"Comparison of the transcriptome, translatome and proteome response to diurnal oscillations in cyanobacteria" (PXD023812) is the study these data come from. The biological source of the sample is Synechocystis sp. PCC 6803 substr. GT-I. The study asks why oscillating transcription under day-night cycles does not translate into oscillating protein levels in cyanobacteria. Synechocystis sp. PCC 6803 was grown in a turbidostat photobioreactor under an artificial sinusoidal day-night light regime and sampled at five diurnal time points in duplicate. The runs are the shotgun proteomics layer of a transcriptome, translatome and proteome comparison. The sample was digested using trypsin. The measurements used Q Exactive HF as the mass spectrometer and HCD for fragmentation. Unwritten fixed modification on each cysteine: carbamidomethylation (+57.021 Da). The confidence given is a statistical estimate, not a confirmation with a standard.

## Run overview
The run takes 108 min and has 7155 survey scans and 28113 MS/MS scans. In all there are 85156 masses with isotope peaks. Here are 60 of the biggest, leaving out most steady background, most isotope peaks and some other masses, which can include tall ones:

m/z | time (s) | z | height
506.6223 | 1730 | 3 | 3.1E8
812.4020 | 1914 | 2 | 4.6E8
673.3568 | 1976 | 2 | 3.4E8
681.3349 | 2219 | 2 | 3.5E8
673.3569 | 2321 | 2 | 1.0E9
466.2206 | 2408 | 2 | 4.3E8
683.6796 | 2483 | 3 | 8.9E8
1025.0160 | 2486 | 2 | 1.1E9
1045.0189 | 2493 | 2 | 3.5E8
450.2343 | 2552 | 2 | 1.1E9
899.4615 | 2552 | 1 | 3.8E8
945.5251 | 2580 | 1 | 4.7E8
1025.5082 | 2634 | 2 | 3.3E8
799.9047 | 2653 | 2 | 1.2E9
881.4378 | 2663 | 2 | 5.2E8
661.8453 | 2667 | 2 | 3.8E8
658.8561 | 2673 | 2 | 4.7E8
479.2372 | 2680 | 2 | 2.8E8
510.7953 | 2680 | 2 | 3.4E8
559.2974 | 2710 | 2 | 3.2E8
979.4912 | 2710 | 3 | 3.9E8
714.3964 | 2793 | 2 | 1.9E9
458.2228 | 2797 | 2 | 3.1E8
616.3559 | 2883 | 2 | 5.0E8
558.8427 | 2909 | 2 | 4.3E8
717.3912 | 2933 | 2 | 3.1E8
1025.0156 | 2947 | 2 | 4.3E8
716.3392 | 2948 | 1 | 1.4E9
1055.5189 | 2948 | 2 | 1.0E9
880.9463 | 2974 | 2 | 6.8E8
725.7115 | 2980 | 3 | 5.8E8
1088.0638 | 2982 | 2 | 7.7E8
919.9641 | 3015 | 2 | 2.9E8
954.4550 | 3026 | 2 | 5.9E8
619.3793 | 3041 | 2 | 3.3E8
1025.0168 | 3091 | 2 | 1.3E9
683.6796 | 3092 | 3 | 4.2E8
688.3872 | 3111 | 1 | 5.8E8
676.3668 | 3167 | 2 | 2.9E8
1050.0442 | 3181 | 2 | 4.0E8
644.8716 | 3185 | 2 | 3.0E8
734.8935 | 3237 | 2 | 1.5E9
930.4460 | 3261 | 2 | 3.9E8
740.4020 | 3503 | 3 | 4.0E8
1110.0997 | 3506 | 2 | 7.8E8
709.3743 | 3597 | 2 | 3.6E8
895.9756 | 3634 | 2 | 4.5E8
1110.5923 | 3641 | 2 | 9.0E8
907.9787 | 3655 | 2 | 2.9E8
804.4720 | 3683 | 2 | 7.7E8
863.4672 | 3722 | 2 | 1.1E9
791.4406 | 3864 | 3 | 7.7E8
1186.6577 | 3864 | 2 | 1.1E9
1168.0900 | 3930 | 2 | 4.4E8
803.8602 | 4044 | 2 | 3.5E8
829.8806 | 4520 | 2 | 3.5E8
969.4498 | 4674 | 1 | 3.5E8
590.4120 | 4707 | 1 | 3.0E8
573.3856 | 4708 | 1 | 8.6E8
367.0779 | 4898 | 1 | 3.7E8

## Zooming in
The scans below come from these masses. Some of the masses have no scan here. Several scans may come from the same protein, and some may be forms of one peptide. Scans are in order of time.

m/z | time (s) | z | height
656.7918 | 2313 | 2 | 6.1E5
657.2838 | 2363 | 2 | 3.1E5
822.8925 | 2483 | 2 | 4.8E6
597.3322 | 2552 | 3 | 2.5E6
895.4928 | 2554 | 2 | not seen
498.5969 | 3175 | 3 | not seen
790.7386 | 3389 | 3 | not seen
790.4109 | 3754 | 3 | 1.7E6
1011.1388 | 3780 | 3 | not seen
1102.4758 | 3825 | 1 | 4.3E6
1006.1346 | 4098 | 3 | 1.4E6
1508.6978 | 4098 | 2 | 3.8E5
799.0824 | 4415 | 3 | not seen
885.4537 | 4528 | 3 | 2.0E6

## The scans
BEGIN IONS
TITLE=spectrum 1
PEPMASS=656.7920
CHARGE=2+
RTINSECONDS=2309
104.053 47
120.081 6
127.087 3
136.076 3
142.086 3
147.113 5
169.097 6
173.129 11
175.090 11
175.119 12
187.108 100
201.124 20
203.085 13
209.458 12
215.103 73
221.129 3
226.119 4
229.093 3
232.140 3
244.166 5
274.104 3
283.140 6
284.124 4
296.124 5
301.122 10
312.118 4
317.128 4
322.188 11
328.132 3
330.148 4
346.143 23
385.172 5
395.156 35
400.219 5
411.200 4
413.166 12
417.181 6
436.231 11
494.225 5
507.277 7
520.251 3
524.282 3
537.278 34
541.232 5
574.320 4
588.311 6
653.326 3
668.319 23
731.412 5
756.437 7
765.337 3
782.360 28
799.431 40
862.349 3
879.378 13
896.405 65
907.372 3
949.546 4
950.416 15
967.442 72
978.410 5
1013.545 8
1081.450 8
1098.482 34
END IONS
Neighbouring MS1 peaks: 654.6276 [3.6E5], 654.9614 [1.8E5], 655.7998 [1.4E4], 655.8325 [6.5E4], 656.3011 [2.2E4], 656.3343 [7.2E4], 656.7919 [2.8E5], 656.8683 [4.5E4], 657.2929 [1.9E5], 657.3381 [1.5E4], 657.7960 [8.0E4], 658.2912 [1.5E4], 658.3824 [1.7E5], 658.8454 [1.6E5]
Explained peaks: 104.053 -> imm. M; 120.081 -> imm. F; 175.090 -> int(MA-CO); 175.119 -> y1; 187.108 -> a2; 203.085 -> int(MA); 215.103 -> b2; 229.093 -> int(NN); 317.128 -> int(MAN); 322.188 -> y2; 328.132 -> b3-H2O; 346.143 -> b3; 417.181 -> b4; 436.231 -> y3; 520.251 -> y4-NH3; 537.278 -> y4; 541.232 -> y9-NH3++; 668.319 -> y5; 765.337 -> y6-NH3; 782.360 -> y6; 879.378 -> y7-NH3; 896.405 -> y7; 950.416 -> y8-NH3; 967.442 -> y8; 1081.450 -> y9-NH3; 1098.482 -> y9
Candidate: DVMANNMTNFR
Est. probability: 99%
Close rivals: none close
From: Probable phosphoketolase (slr0453, P74690)

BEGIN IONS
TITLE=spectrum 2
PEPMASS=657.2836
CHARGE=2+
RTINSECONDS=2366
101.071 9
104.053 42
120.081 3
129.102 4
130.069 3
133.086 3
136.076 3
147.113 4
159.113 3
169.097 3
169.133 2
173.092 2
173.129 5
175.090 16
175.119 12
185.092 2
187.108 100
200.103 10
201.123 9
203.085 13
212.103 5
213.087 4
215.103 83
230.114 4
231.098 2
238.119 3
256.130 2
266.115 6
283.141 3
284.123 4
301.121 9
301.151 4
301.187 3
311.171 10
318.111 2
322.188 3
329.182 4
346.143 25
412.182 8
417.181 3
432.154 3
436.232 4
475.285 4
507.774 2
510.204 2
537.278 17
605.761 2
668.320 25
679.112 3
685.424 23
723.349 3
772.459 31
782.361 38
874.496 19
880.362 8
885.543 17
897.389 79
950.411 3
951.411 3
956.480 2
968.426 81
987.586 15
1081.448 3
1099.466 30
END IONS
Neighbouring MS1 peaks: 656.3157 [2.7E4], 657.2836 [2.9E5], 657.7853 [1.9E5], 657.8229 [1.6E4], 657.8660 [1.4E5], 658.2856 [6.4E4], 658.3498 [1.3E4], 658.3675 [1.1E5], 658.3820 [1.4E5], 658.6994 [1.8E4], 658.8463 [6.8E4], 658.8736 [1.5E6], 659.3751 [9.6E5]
Relative to scan 1, this peptide measures about 0.98 Da heavier. The peaks in common include that scan's b3, b4, y1, y2, y3, y4, y5 and y6. Moved by the same mass: that scan's y7 to 897.389, y8 to 968.426, y9 to 1099.466.
Explained peaks: 104.053 -> imm. M; 120.081 -> imm. F; 175.090 -> int(MA-CO); 175.119 -> y1; 187.108 -> a2; 203.085 -> int(MA); 215.103 -> b2; 318.111 -> int(MAN[+0.9840]); 322.188 -> y2; 346.143 -> b3; 417.181 -> b4; 432.154 -> int(MAN[+0.9840]N); 436.232 -> y3; 537.278 -> y4; 668.320 -> y5; 782.361 -> y6; 880.362 -> y7-NH3; 897.389 -> y7; 950.411 -> y8-H2O; 951.411 -> y8-H2O iso1; 968.426 -> y8; 1081.448 -> y9-H2O; 1099.466 -> y9
Candidate: DVMAN[+0.9840]NMTNFR
Est. probability: 98%
Close rivals: none close
From: Probable phosphoketolase (slr0453, P74690)

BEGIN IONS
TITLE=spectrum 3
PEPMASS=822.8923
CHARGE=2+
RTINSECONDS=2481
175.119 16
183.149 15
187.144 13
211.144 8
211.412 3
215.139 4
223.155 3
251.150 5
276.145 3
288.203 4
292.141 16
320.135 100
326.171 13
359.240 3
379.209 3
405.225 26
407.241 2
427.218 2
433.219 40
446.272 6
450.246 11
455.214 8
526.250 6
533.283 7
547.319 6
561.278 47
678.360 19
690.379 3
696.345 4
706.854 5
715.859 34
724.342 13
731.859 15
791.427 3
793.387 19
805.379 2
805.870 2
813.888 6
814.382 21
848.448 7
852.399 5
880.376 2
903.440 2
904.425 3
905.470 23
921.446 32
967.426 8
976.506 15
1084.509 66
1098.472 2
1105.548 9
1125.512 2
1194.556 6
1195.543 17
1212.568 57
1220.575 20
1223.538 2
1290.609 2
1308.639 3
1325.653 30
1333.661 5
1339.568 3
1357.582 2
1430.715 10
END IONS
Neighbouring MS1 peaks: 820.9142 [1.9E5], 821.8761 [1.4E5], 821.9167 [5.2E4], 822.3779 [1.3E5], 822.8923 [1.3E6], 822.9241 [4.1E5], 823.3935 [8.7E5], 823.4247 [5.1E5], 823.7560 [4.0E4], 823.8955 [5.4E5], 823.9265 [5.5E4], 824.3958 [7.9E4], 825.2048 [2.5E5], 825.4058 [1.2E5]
Explained peaks: 175.119 -> y1; 223.155 -> int(HL-CO); 251.150 -> int(HL); 288.203 -> y2; 292.141 -> a3; 320.135 -> b3; 359.240 -> y3; 379.209 -> int(HLQ); 405.225 -> a4; 433.219 -> b4; 446.272 -> y4; 450.246 -> int(AHLQ); 533.283 -> a5; 547.319 -> y5; 561.278 -> b5; 678.360 -> y6; 696.345 -> a6; 724.342 -> b6; 731.859 -> y12++; 793.387 -> y7; 813.888 -> precursor-H2O++; 814.382 -> precursor-NH3++; 852.399 -> b7; 903.440 -> y8-H2O; 904.425 -> y8-NH3; 921.446 -> y8; 967.426 -> b8; 1084.509 -> y9; 1098.472 -> b9; 1194.556 -> y10-H2O; 1195.543 -> y10-NH3; 1212.568 -> y10; 1325.653 -> y11; 1339.568 -> b12-H2O; 1357.582 -> b12
Candidate: [-17.0265]-QAHLQYQDMTSAIR
Est. probability: 99%
Close rivals: none close
From: Probable phosphoketolase (slr0453, P74690)

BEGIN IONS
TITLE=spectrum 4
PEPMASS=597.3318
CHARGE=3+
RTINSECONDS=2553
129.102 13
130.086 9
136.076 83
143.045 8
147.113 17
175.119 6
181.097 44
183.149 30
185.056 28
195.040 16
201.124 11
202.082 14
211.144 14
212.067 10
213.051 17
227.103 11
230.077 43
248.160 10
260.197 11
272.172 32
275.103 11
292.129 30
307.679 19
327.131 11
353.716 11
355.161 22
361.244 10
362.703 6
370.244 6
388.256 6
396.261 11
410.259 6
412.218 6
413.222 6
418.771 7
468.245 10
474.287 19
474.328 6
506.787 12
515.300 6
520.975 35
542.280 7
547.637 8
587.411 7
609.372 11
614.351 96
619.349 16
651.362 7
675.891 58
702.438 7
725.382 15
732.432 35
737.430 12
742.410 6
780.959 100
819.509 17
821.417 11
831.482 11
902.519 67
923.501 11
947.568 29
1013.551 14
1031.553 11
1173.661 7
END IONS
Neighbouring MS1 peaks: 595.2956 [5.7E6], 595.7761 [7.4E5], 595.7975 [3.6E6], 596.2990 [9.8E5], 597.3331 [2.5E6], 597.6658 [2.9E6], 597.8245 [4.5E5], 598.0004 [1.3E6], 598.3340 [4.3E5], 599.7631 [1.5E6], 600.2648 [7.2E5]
Explained peaks: 129.102 -> y1-H2O; 130.086 -> y1-NH3; 147.113 -> y1; 183.149 -> int(PL-CO); 202.082 -> a2; 211.144 -> int(PL); 212.067 -> b2-H2O; 213.051 -> b2-NH3; 227.103 -> int(EP); 230.077 -> b2; 260.197 -> y2; 307.679 -> y5++; 327.131 -> b3; 355.161 -> int(QPE); 362.703 -> y6-H2O++; 370.244 -> y3-H2O; 388.256 -> y3; 468.245 -> int(EPLQ); 520.975 -> y13+++; 609.372 -> int(PLLRE); 614.351 -> y5; 619.349 -> y10++; 675.891 -> y11++; 725.382 -> y6-NH3; 732.432 -> y12++; 742.410 -> y6; 780.959 -> y13++; 821.417 -> b7-NH3; 1031.553 -> b9-NH3
Candidate: DNPLLREPLQPEQIK
Est. probability: 99%
Close rivals: none close
From: Probable phosphoketolase (slr0453, P74690)
Probably co-isolated: YQAEDLLLTK, 2+, precursor 597.33. Ions: 248.160 -> y2; 292.129 -> b2; 361.244 -> y3; 474.328 -> y4; 587.411 -> y5; 702.438 -> y6; 831.482 -> y7; 902.519 -> y8

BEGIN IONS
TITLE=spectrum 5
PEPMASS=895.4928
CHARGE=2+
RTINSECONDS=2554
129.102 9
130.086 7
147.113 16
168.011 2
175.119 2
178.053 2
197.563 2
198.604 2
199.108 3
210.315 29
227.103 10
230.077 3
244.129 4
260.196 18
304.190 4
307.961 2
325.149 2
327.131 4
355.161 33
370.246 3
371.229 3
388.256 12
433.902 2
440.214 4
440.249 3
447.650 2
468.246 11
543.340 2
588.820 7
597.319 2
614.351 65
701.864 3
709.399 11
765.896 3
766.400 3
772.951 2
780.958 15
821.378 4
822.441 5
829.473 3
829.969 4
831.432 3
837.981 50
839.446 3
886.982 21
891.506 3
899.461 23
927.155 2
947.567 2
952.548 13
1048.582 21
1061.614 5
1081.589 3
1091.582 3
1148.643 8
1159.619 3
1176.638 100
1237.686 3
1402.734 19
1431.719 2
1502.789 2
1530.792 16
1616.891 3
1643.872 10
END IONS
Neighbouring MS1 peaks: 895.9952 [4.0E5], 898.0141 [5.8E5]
The same neutral mass as scan 4, at another charge and at about the same time. Recurring here: scan 4's b2, b3, y1, y2, y3, y5 and y13++.
Explained peaks: 129.102 -> y1-H2O; 130.086 -> y1-NH3; 147.113 -> y1; 199.108 -> int(EP-CO); 227.103 -> int(EP); 230.077 -> b2; 260.196 -> y2; 327.131 -> b3; 355.161 -> int(QPE); 370.246 -> y3-H2O; 371.229 -> y3-NH3; 388.256 -> y3; 440.214 -> b4; 468.246 -> b8++; 588.820 -> b10++; 597.319 -> y5-NH3; 614.351 -> y5; 701.864 -> b12++; 709.399 -> b6; 765.896 -> b13++; 766.400 -> b13++ iso1; 780.958 -> y13++; 822.441 -> b14++; 829.473 -> y14-NH3++; 829.969 -> y14-NH3++ iso1; 837.981 -> y14++; 886.982 -> precursor-NH3++; 952.548 -> y8; 1048.582 -> b9; 1081.589 -> y9; 1148.643 -> a10; 1159.619 -> b10-NH3; 1176.638 -> b10; 1237.686 -> y10; 1402.734 -> b12; 1502.789 -> a13; 1530.792 -> b13; 1643.872 -> b14
Candidate: DNPLLREPLQPEQIK
Est. probability: 99%
Close rivals: none close
From: Probable phosphoketolase (slr0453, P74690)

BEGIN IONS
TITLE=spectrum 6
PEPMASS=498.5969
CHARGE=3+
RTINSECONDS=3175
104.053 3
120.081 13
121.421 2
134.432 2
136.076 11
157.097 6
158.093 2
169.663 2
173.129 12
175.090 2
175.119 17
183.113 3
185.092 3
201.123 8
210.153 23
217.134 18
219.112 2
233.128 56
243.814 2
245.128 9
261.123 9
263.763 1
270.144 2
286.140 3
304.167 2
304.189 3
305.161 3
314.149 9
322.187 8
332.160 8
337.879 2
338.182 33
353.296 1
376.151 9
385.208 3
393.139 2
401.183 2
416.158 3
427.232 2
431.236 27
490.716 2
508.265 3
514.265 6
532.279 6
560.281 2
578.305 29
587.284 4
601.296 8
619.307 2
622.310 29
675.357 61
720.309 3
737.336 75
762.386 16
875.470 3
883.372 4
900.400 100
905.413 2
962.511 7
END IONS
Explained peaks: 120.081 -> imm. F; 158.093 -> y1-NH3; 173.129 -> a2; 175.119 -> y1; 183.113 -> b2-H2O; 201.123 -> b2; 270.144 -> b3-H2O; 286.140 -> int(TSP); 314.149 -> int(SPF-H2O); 332.160 -> int(SPF); 338.182 -> y6++; 385.208 -> b4; 431.236 -> y4; 514.265 -> b5-H2O; 532.279 -> b5; 578.305 -> y5; 601.296 -> b6-H2O; 619.307 -> b6; 675.357 -> y6; 762.386 -> y7; 875.470 -> y8; 962.511 -> y9
Candidate: VTSPFSLSPFGQAR
Est. probability: 99%
Close rivals: none close
From: Probable phosphoketolase (slr0453, P74690)

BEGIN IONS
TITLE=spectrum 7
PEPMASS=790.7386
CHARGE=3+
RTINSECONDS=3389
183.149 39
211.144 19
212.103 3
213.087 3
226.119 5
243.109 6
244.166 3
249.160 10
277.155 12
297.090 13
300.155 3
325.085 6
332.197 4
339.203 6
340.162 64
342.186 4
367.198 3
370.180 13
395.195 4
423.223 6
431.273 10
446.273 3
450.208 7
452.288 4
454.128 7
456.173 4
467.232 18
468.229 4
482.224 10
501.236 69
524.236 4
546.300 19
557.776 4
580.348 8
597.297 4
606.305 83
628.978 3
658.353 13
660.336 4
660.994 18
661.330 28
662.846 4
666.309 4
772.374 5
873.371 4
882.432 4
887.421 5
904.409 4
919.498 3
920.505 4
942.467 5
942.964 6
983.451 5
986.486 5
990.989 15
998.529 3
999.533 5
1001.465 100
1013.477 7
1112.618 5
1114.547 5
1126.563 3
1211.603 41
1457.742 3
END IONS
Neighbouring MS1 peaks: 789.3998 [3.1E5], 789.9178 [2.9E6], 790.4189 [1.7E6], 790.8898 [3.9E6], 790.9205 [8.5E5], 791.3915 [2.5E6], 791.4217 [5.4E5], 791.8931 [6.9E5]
Explained peaks: 249.160 -> a2; 277.155 -> b2; 660.994 -> y18+++; 661.330 -> y18+++ iso1; 772.374 -> y6; 942.467 -> y17++; 942.964 -> y17++ iso1; 990.989 -> y18++; 1457.742 -> y13
Candidate: IYLPPDVN[+0.9840]SLLSVADHCLQSK
Est. probability: 55%
Close rivals: none close
From: Probable phosphoketolase (slr0453, P74690), if the peptide is right

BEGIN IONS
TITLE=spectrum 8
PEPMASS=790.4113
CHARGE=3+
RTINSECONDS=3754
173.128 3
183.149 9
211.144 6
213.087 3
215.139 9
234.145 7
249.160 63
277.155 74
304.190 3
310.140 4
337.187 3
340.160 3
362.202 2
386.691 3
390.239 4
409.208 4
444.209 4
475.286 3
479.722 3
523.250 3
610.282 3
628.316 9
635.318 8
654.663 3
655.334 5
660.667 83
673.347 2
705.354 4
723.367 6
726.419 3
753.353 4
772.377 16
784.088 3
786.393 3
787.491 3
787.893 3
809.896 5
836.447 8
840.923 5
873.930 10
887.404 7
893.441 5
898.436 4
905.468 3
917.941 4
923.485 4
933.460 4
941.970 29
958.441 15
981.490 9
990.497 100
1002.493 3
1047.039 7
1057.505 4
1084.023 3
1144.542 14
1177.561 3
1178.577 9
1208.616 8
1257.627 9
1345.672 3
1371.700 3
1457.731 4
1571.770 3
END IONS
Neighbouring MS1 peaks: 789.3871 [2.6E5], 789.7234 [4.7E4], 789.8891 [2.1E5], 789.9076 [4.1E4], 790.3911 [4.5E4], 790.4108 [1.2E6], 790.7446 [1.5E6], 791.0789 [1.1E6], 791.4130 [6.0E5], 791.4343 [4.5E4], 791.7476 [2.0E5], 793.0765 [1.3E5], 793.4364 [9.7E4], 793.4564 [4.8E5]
Explained peaks: 183.149 -> int(LP-CO); 211.144 -> int(LP); 213.087 -> int(PD); 234.145 -> y2; 249.160 -> a2; 277.155 -> b2; 310.140 -> int(PPD); 362.202 -> y3; 386.691 -> y6++; 390.239 -> b3; 409.208 -> int(PPDV); 444.209 -> y7++; 475.286 -> y4; 479.722 -> y8++; 523.250 -> int(PPDVN); 610.282 -> int(PPDVNS); 635.318 -> y5; 660.667 -> y18+++; 772.377 -> y6; 786.393 -> y14++; 887.404 -> y7; 893.441 -> y16++; 933.460 -> y17-NH3++; 941.970 -> y17++; 958.441 -> y8; 990.497 -> y18++; 1047.039 -> y19++; 1057.505 -> y9; 1144.542 -> y10; 1257.627 -> y11; 1457.731 -> y13
Candidate: IYLPPDVNSLLSVADHCLQSK
Est. probability: 99%
Close rivals: none close
From: Probable phosphoketolase (slr0453, P74690)

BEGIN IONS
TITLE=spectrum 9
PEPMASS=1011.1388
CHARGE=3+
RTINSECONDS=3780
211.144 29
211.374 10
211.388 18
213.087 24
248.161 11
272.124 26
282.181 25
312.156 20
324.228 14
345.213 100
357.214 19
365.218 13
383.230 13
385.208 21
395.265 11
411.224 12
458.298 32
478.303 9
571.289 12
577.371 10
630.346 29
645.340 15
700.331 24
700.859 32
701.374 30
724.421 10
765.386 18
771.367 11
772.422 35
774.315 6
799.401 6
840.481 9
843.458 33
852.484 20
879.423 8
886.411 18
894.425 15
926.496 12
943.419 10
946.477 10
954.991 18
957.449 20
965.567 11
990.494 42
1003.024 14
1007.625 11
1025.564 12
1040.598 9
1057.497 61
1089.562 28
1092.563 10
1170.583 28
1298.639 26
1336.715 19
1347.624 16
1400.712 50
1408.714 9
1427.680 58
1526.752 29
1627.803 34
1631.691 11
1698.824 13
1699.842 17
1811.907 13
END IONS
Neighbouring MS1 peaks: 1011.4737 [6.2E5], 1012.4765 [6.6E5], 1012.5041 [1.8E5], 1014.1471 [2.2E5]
Explained peaks: 211.144 -> int(IP); 213.087 -> int(PD); 248.161 -> y2; 272.124 -> b3; 312.156 -> int(PDV); 345.213 -> y3; 357.214 -> a4; 385.208 -> b4; 411.224 -> int(PDVV); 458.298 -> y4; 571.289 -> b5; 630.346 -> y6; 700.331 -> b6; 700.859 -> y14++; 765.386 -> y15++; 772.422 -> y8; 843.458 -> y9; 886.411 -> b7; 926.496 -> y10-CH4SO; 957.449 -> b8; 990.494 -> y10; 1025.564 -> y11-CH4SO; 1089.562 -> y11; 1336.715 -> y14-CH4SO; 1400.712 -> y14; 1631.691 -> b15
Candidate: GVDIWEWASNDAGTEPDVVM[+15.9949]AAAGDIPTK
Est. probability: 99%
Close rivals: none close
From: Probable phosphoketolase (slr0453, P74690)

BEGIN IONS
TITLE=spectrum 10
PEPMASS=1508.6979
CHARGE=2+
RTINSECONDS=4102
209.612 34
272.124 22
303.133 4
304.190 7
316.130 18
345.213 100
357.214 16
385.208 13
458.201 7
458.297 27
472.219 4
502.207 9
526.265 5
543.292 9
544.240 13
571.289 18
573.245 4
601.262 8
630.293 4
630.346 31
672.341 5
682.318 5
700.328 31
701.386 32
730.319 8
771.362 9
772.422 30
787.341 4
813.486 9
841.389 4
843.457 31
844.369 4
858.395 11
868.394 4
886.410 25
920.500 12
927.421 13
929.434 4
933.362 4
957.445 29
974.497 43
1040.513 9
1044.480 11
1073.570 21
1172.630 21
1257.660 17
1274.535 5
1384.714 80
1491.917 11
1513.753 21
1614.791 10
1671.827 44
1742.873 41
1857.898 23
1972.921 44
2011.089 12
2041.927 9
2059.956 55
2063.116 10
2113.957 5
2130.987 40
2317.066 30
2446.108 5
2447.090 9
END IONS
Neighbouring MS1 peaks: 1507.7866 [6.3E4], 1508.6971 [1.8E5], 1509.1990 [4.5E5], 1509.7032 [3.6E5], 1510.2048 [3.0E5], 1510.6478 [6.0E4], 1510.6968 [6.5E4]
Compared with scan 9, the neutral mass is about 15.01 Da lighter. Shared peaks include scan 9's b6, b7, b8, y3, y4, y6, y8 and y9.
Explained peaks: 272.124 -> b3; 316.130 -> int(WE); 345.213 -> y3; 357.214 -> a4; 385.208 -> b4; 458.297 -> y4; 502.207 -> int(WEW); 543.292 -> a5; 544.240 -> int(DIWE); 571.289 -> b5; 573.245 -> int(WEWA); 630.346 -> y6; 682.318 -> b6-H2O; 700.328 -> b6; 701.386 -> y7; 772.422 -> y8; 843.457 -> y9; 868.394 -> b7-H2O; 886.410 -> b7; 957.445 -> b8; 974.497 -> y10; 1044.480 -> b9; 1073.570 -> y11; 1172.630 -> y12; 1274.535 -> b11; 1384.714 -> y14; 1513.753 -> y15; 1614.791 -> y16; 1671.827 -> y17; 1742.873 -> y18; 1857.898 -> y19; 1972.921 -> y20; 2041.927 -> y21-H2O; 2059.956 -> y21; 2113.957 -> y22-NH3; 2130.987 -> y22; 2317.066 -> y23; 2446.108 -> y24
Candidate: GVDIWEWASN[+0.9840]DAGTEPDVVMAAAGDIPTK
Est. probability: 98%
Close rivals: none close
From: Probable phosphoketolase (slr0453, P74690)

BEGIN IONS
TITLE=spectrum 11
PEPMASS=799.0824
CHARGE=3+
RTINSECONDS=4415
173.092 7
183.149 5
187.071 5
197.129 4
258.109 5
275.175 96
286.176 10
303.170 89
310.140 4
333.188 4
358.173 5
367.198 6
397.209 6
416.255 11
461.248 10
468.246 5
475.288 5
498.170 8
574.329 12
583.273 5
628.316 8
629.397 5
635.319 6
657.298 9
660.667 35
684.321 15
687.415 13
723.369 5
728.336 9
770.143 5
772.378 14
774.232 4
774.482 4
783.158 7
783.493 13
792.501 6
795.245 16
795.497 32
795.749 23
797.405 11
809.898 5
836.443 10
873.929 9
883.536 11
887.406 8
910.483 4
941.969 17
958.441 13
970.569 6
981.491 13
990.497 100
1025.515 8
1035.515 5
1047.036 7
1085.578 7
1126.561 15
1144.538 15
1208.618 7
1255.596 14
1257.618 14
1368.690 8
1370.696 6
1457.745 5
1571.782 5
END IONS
Compared with scan 8, the neutral mass is about 26.01 Da heavier. Shared peaks include that scan's y8, y10, y11, y13, y17++, y18++, y18+++ and y19++. Shifted by that mass: that scan's b2 to 303.170, b3 to 416.255.
Explained peaks: 173.092 -> y3-NH3++; 187.071 -> int(AD); 275.175 -> a2; 303.170 -> b2; 310.140 -> int(PPD); 416.255 -> b3; 475.288 -> y4; 635.319 -> y5; 660.667 -> y18+++; 772.378 -> y6; 887.406 -> y7; 941.969 -> y17++; 958.441 -> y8; 981.491 -> y18-H2O++; 990.497 -> y18++; 1047.036 -> y19++; 1144.538 -> y10; 1257.618 -> y11; 1370.696 -> y12; 1457.745 -> y13; 1571.782 -> y14
Candidate: [+26.0157]-IYLPPDVNSLLSVADHCLQSK
Est. probability: 80%
Close rivals: none close
From: Probable phosphoketolase (slr0453, P74690), if the peptide is right

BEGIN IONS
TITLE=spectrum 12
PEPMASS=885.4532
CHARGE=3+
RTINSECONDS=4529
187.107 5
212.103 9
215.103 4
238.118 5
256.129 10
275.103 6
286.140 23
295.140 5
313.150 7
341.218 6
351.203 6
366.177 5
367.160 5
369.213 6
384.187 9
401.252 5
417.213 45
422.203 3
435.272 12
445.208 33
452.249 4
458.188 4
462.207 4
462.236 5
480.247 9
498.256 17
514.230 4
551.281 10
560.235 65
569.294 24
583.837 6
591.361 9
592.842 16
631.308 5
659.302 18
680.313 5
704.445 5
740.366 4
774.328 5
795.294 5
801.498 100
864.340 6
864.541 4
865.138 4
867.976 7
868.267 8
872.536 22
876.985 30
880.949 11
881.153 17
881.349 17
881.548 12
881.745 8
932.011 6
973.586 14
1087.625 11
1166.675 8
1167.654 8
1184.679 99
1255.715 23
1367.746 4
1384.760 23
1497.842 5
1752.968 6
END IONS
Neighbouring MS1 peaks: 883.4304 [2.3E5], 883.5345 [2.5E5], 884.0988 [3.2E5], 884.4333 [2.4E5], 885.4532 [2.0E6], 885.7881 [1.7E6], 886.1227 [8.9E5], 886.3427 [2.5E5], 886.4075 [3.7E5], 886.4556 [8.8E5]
Explained peaks: 187.107 -> int(DV-CO); 212.103 -> int(PN); 215.103 -> int(DV); 238.118 -> int(PGT-H2O); 256.129 -> int(PGT); 275.103 -> b2; 286.140 -> int(GID); 295.140 -> int(PNT-H2O); 313.150 -> int(PNT); 369.213 -> int(PGTI); 384.187 -> int(QPGT); 401.252 -> y7++; 417.213 -> a4; 435.272 -> y3; 445.208 -> b4; 458.188 -> int(DVDQ); 498.256 -> int(PGTIE); 560.235 -> b5; 569.294 -> int(PGTIEA); 583.837 -> y11-H2O++; 591.361 -> y5; 592.842 -> y11++; 631.308 -> a6; 659.302 -> b6; 704.445 -> y6; 774.328 -> b7; 801.498 -> y7; 867.976 -> y17-H2O++; 872.536 -> y8; 876.985 -> y17++; 932.011 -> y18-H2O++; 973.586 -> y9; 1087.625 -> y10; 1166.675 -> y11-H2O; 1167.654 -> y11-NH3; 1184.679 -> y11; 1255.715 -> y12; 1384.760 -> y13; 1497.842 -> y14; 1752.968 -> y17
Candidate: [-17.0265]-QYGIDVDQPGTIEAPNTAPLGVFLR
Est. probability: 99%
Close rivals: none close
From: Probable phosphoketolase (slr0453, P74690)

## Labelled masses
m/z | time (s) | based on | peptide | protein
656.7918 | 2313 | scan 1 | DVMANNMTNFR | slr0453
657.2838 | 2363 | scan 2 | DVMAN[+0.9840]NMTNFR | slr0453
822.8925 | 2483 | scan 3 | [-17.0265]-QAHLQYQDMTSAIR | slr0453
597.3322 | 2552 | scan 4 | DNPLLREPLQPEQIK | slr0453
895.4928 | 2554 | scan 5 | DNPLLREPLQPEQIK | slr0453
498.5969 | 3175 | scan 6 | VTSPFSLSPFGQAR | slr0453
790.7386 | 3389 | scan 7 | IYLPPDVN[+0.9840]SLLSVADHCLQSK (uncertain) | slr0453, if the peptide is right
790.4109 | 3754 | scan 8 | IYLPPDVNSLLSVADHCLQSK | slr0453
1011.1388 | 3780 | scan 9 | GVDIWEWASNDAGTEPDVVM[+15.9949]AAAGDIPTK | slr0453
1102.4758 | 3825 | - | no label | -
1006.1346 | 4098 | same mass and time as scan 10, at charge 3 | GVDIWEWASN[+0.9840]DAGTEPDVVMAAAGDIPTK | slr0453
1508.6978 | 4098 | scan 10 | GVDIWEWASN[+0.9840]DAGTEPDVVMAAAGDIPTK | slr0453
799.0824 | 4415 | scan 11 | [+26.0157]-IYLPPDVNSLLSVADHCLQSK (uncertain) | slr0453, if the peptide is right
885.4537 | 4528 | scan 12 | [-17.0265]-QYGIDVDQPGTIEAPNTAPLGVFLR | slr0453

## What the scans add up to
- Scans 1, 2, 3, 4, 5, 6, 8, 9, 10 and 12: 7 peptides of Probable phosphoketolase (slr0453, P74690). These scans cover residues 2-15, 50-64, 396-431, 572-592, 603-616 and 621-649 of its 805 residues. Scans 7 and 11 may belong here too.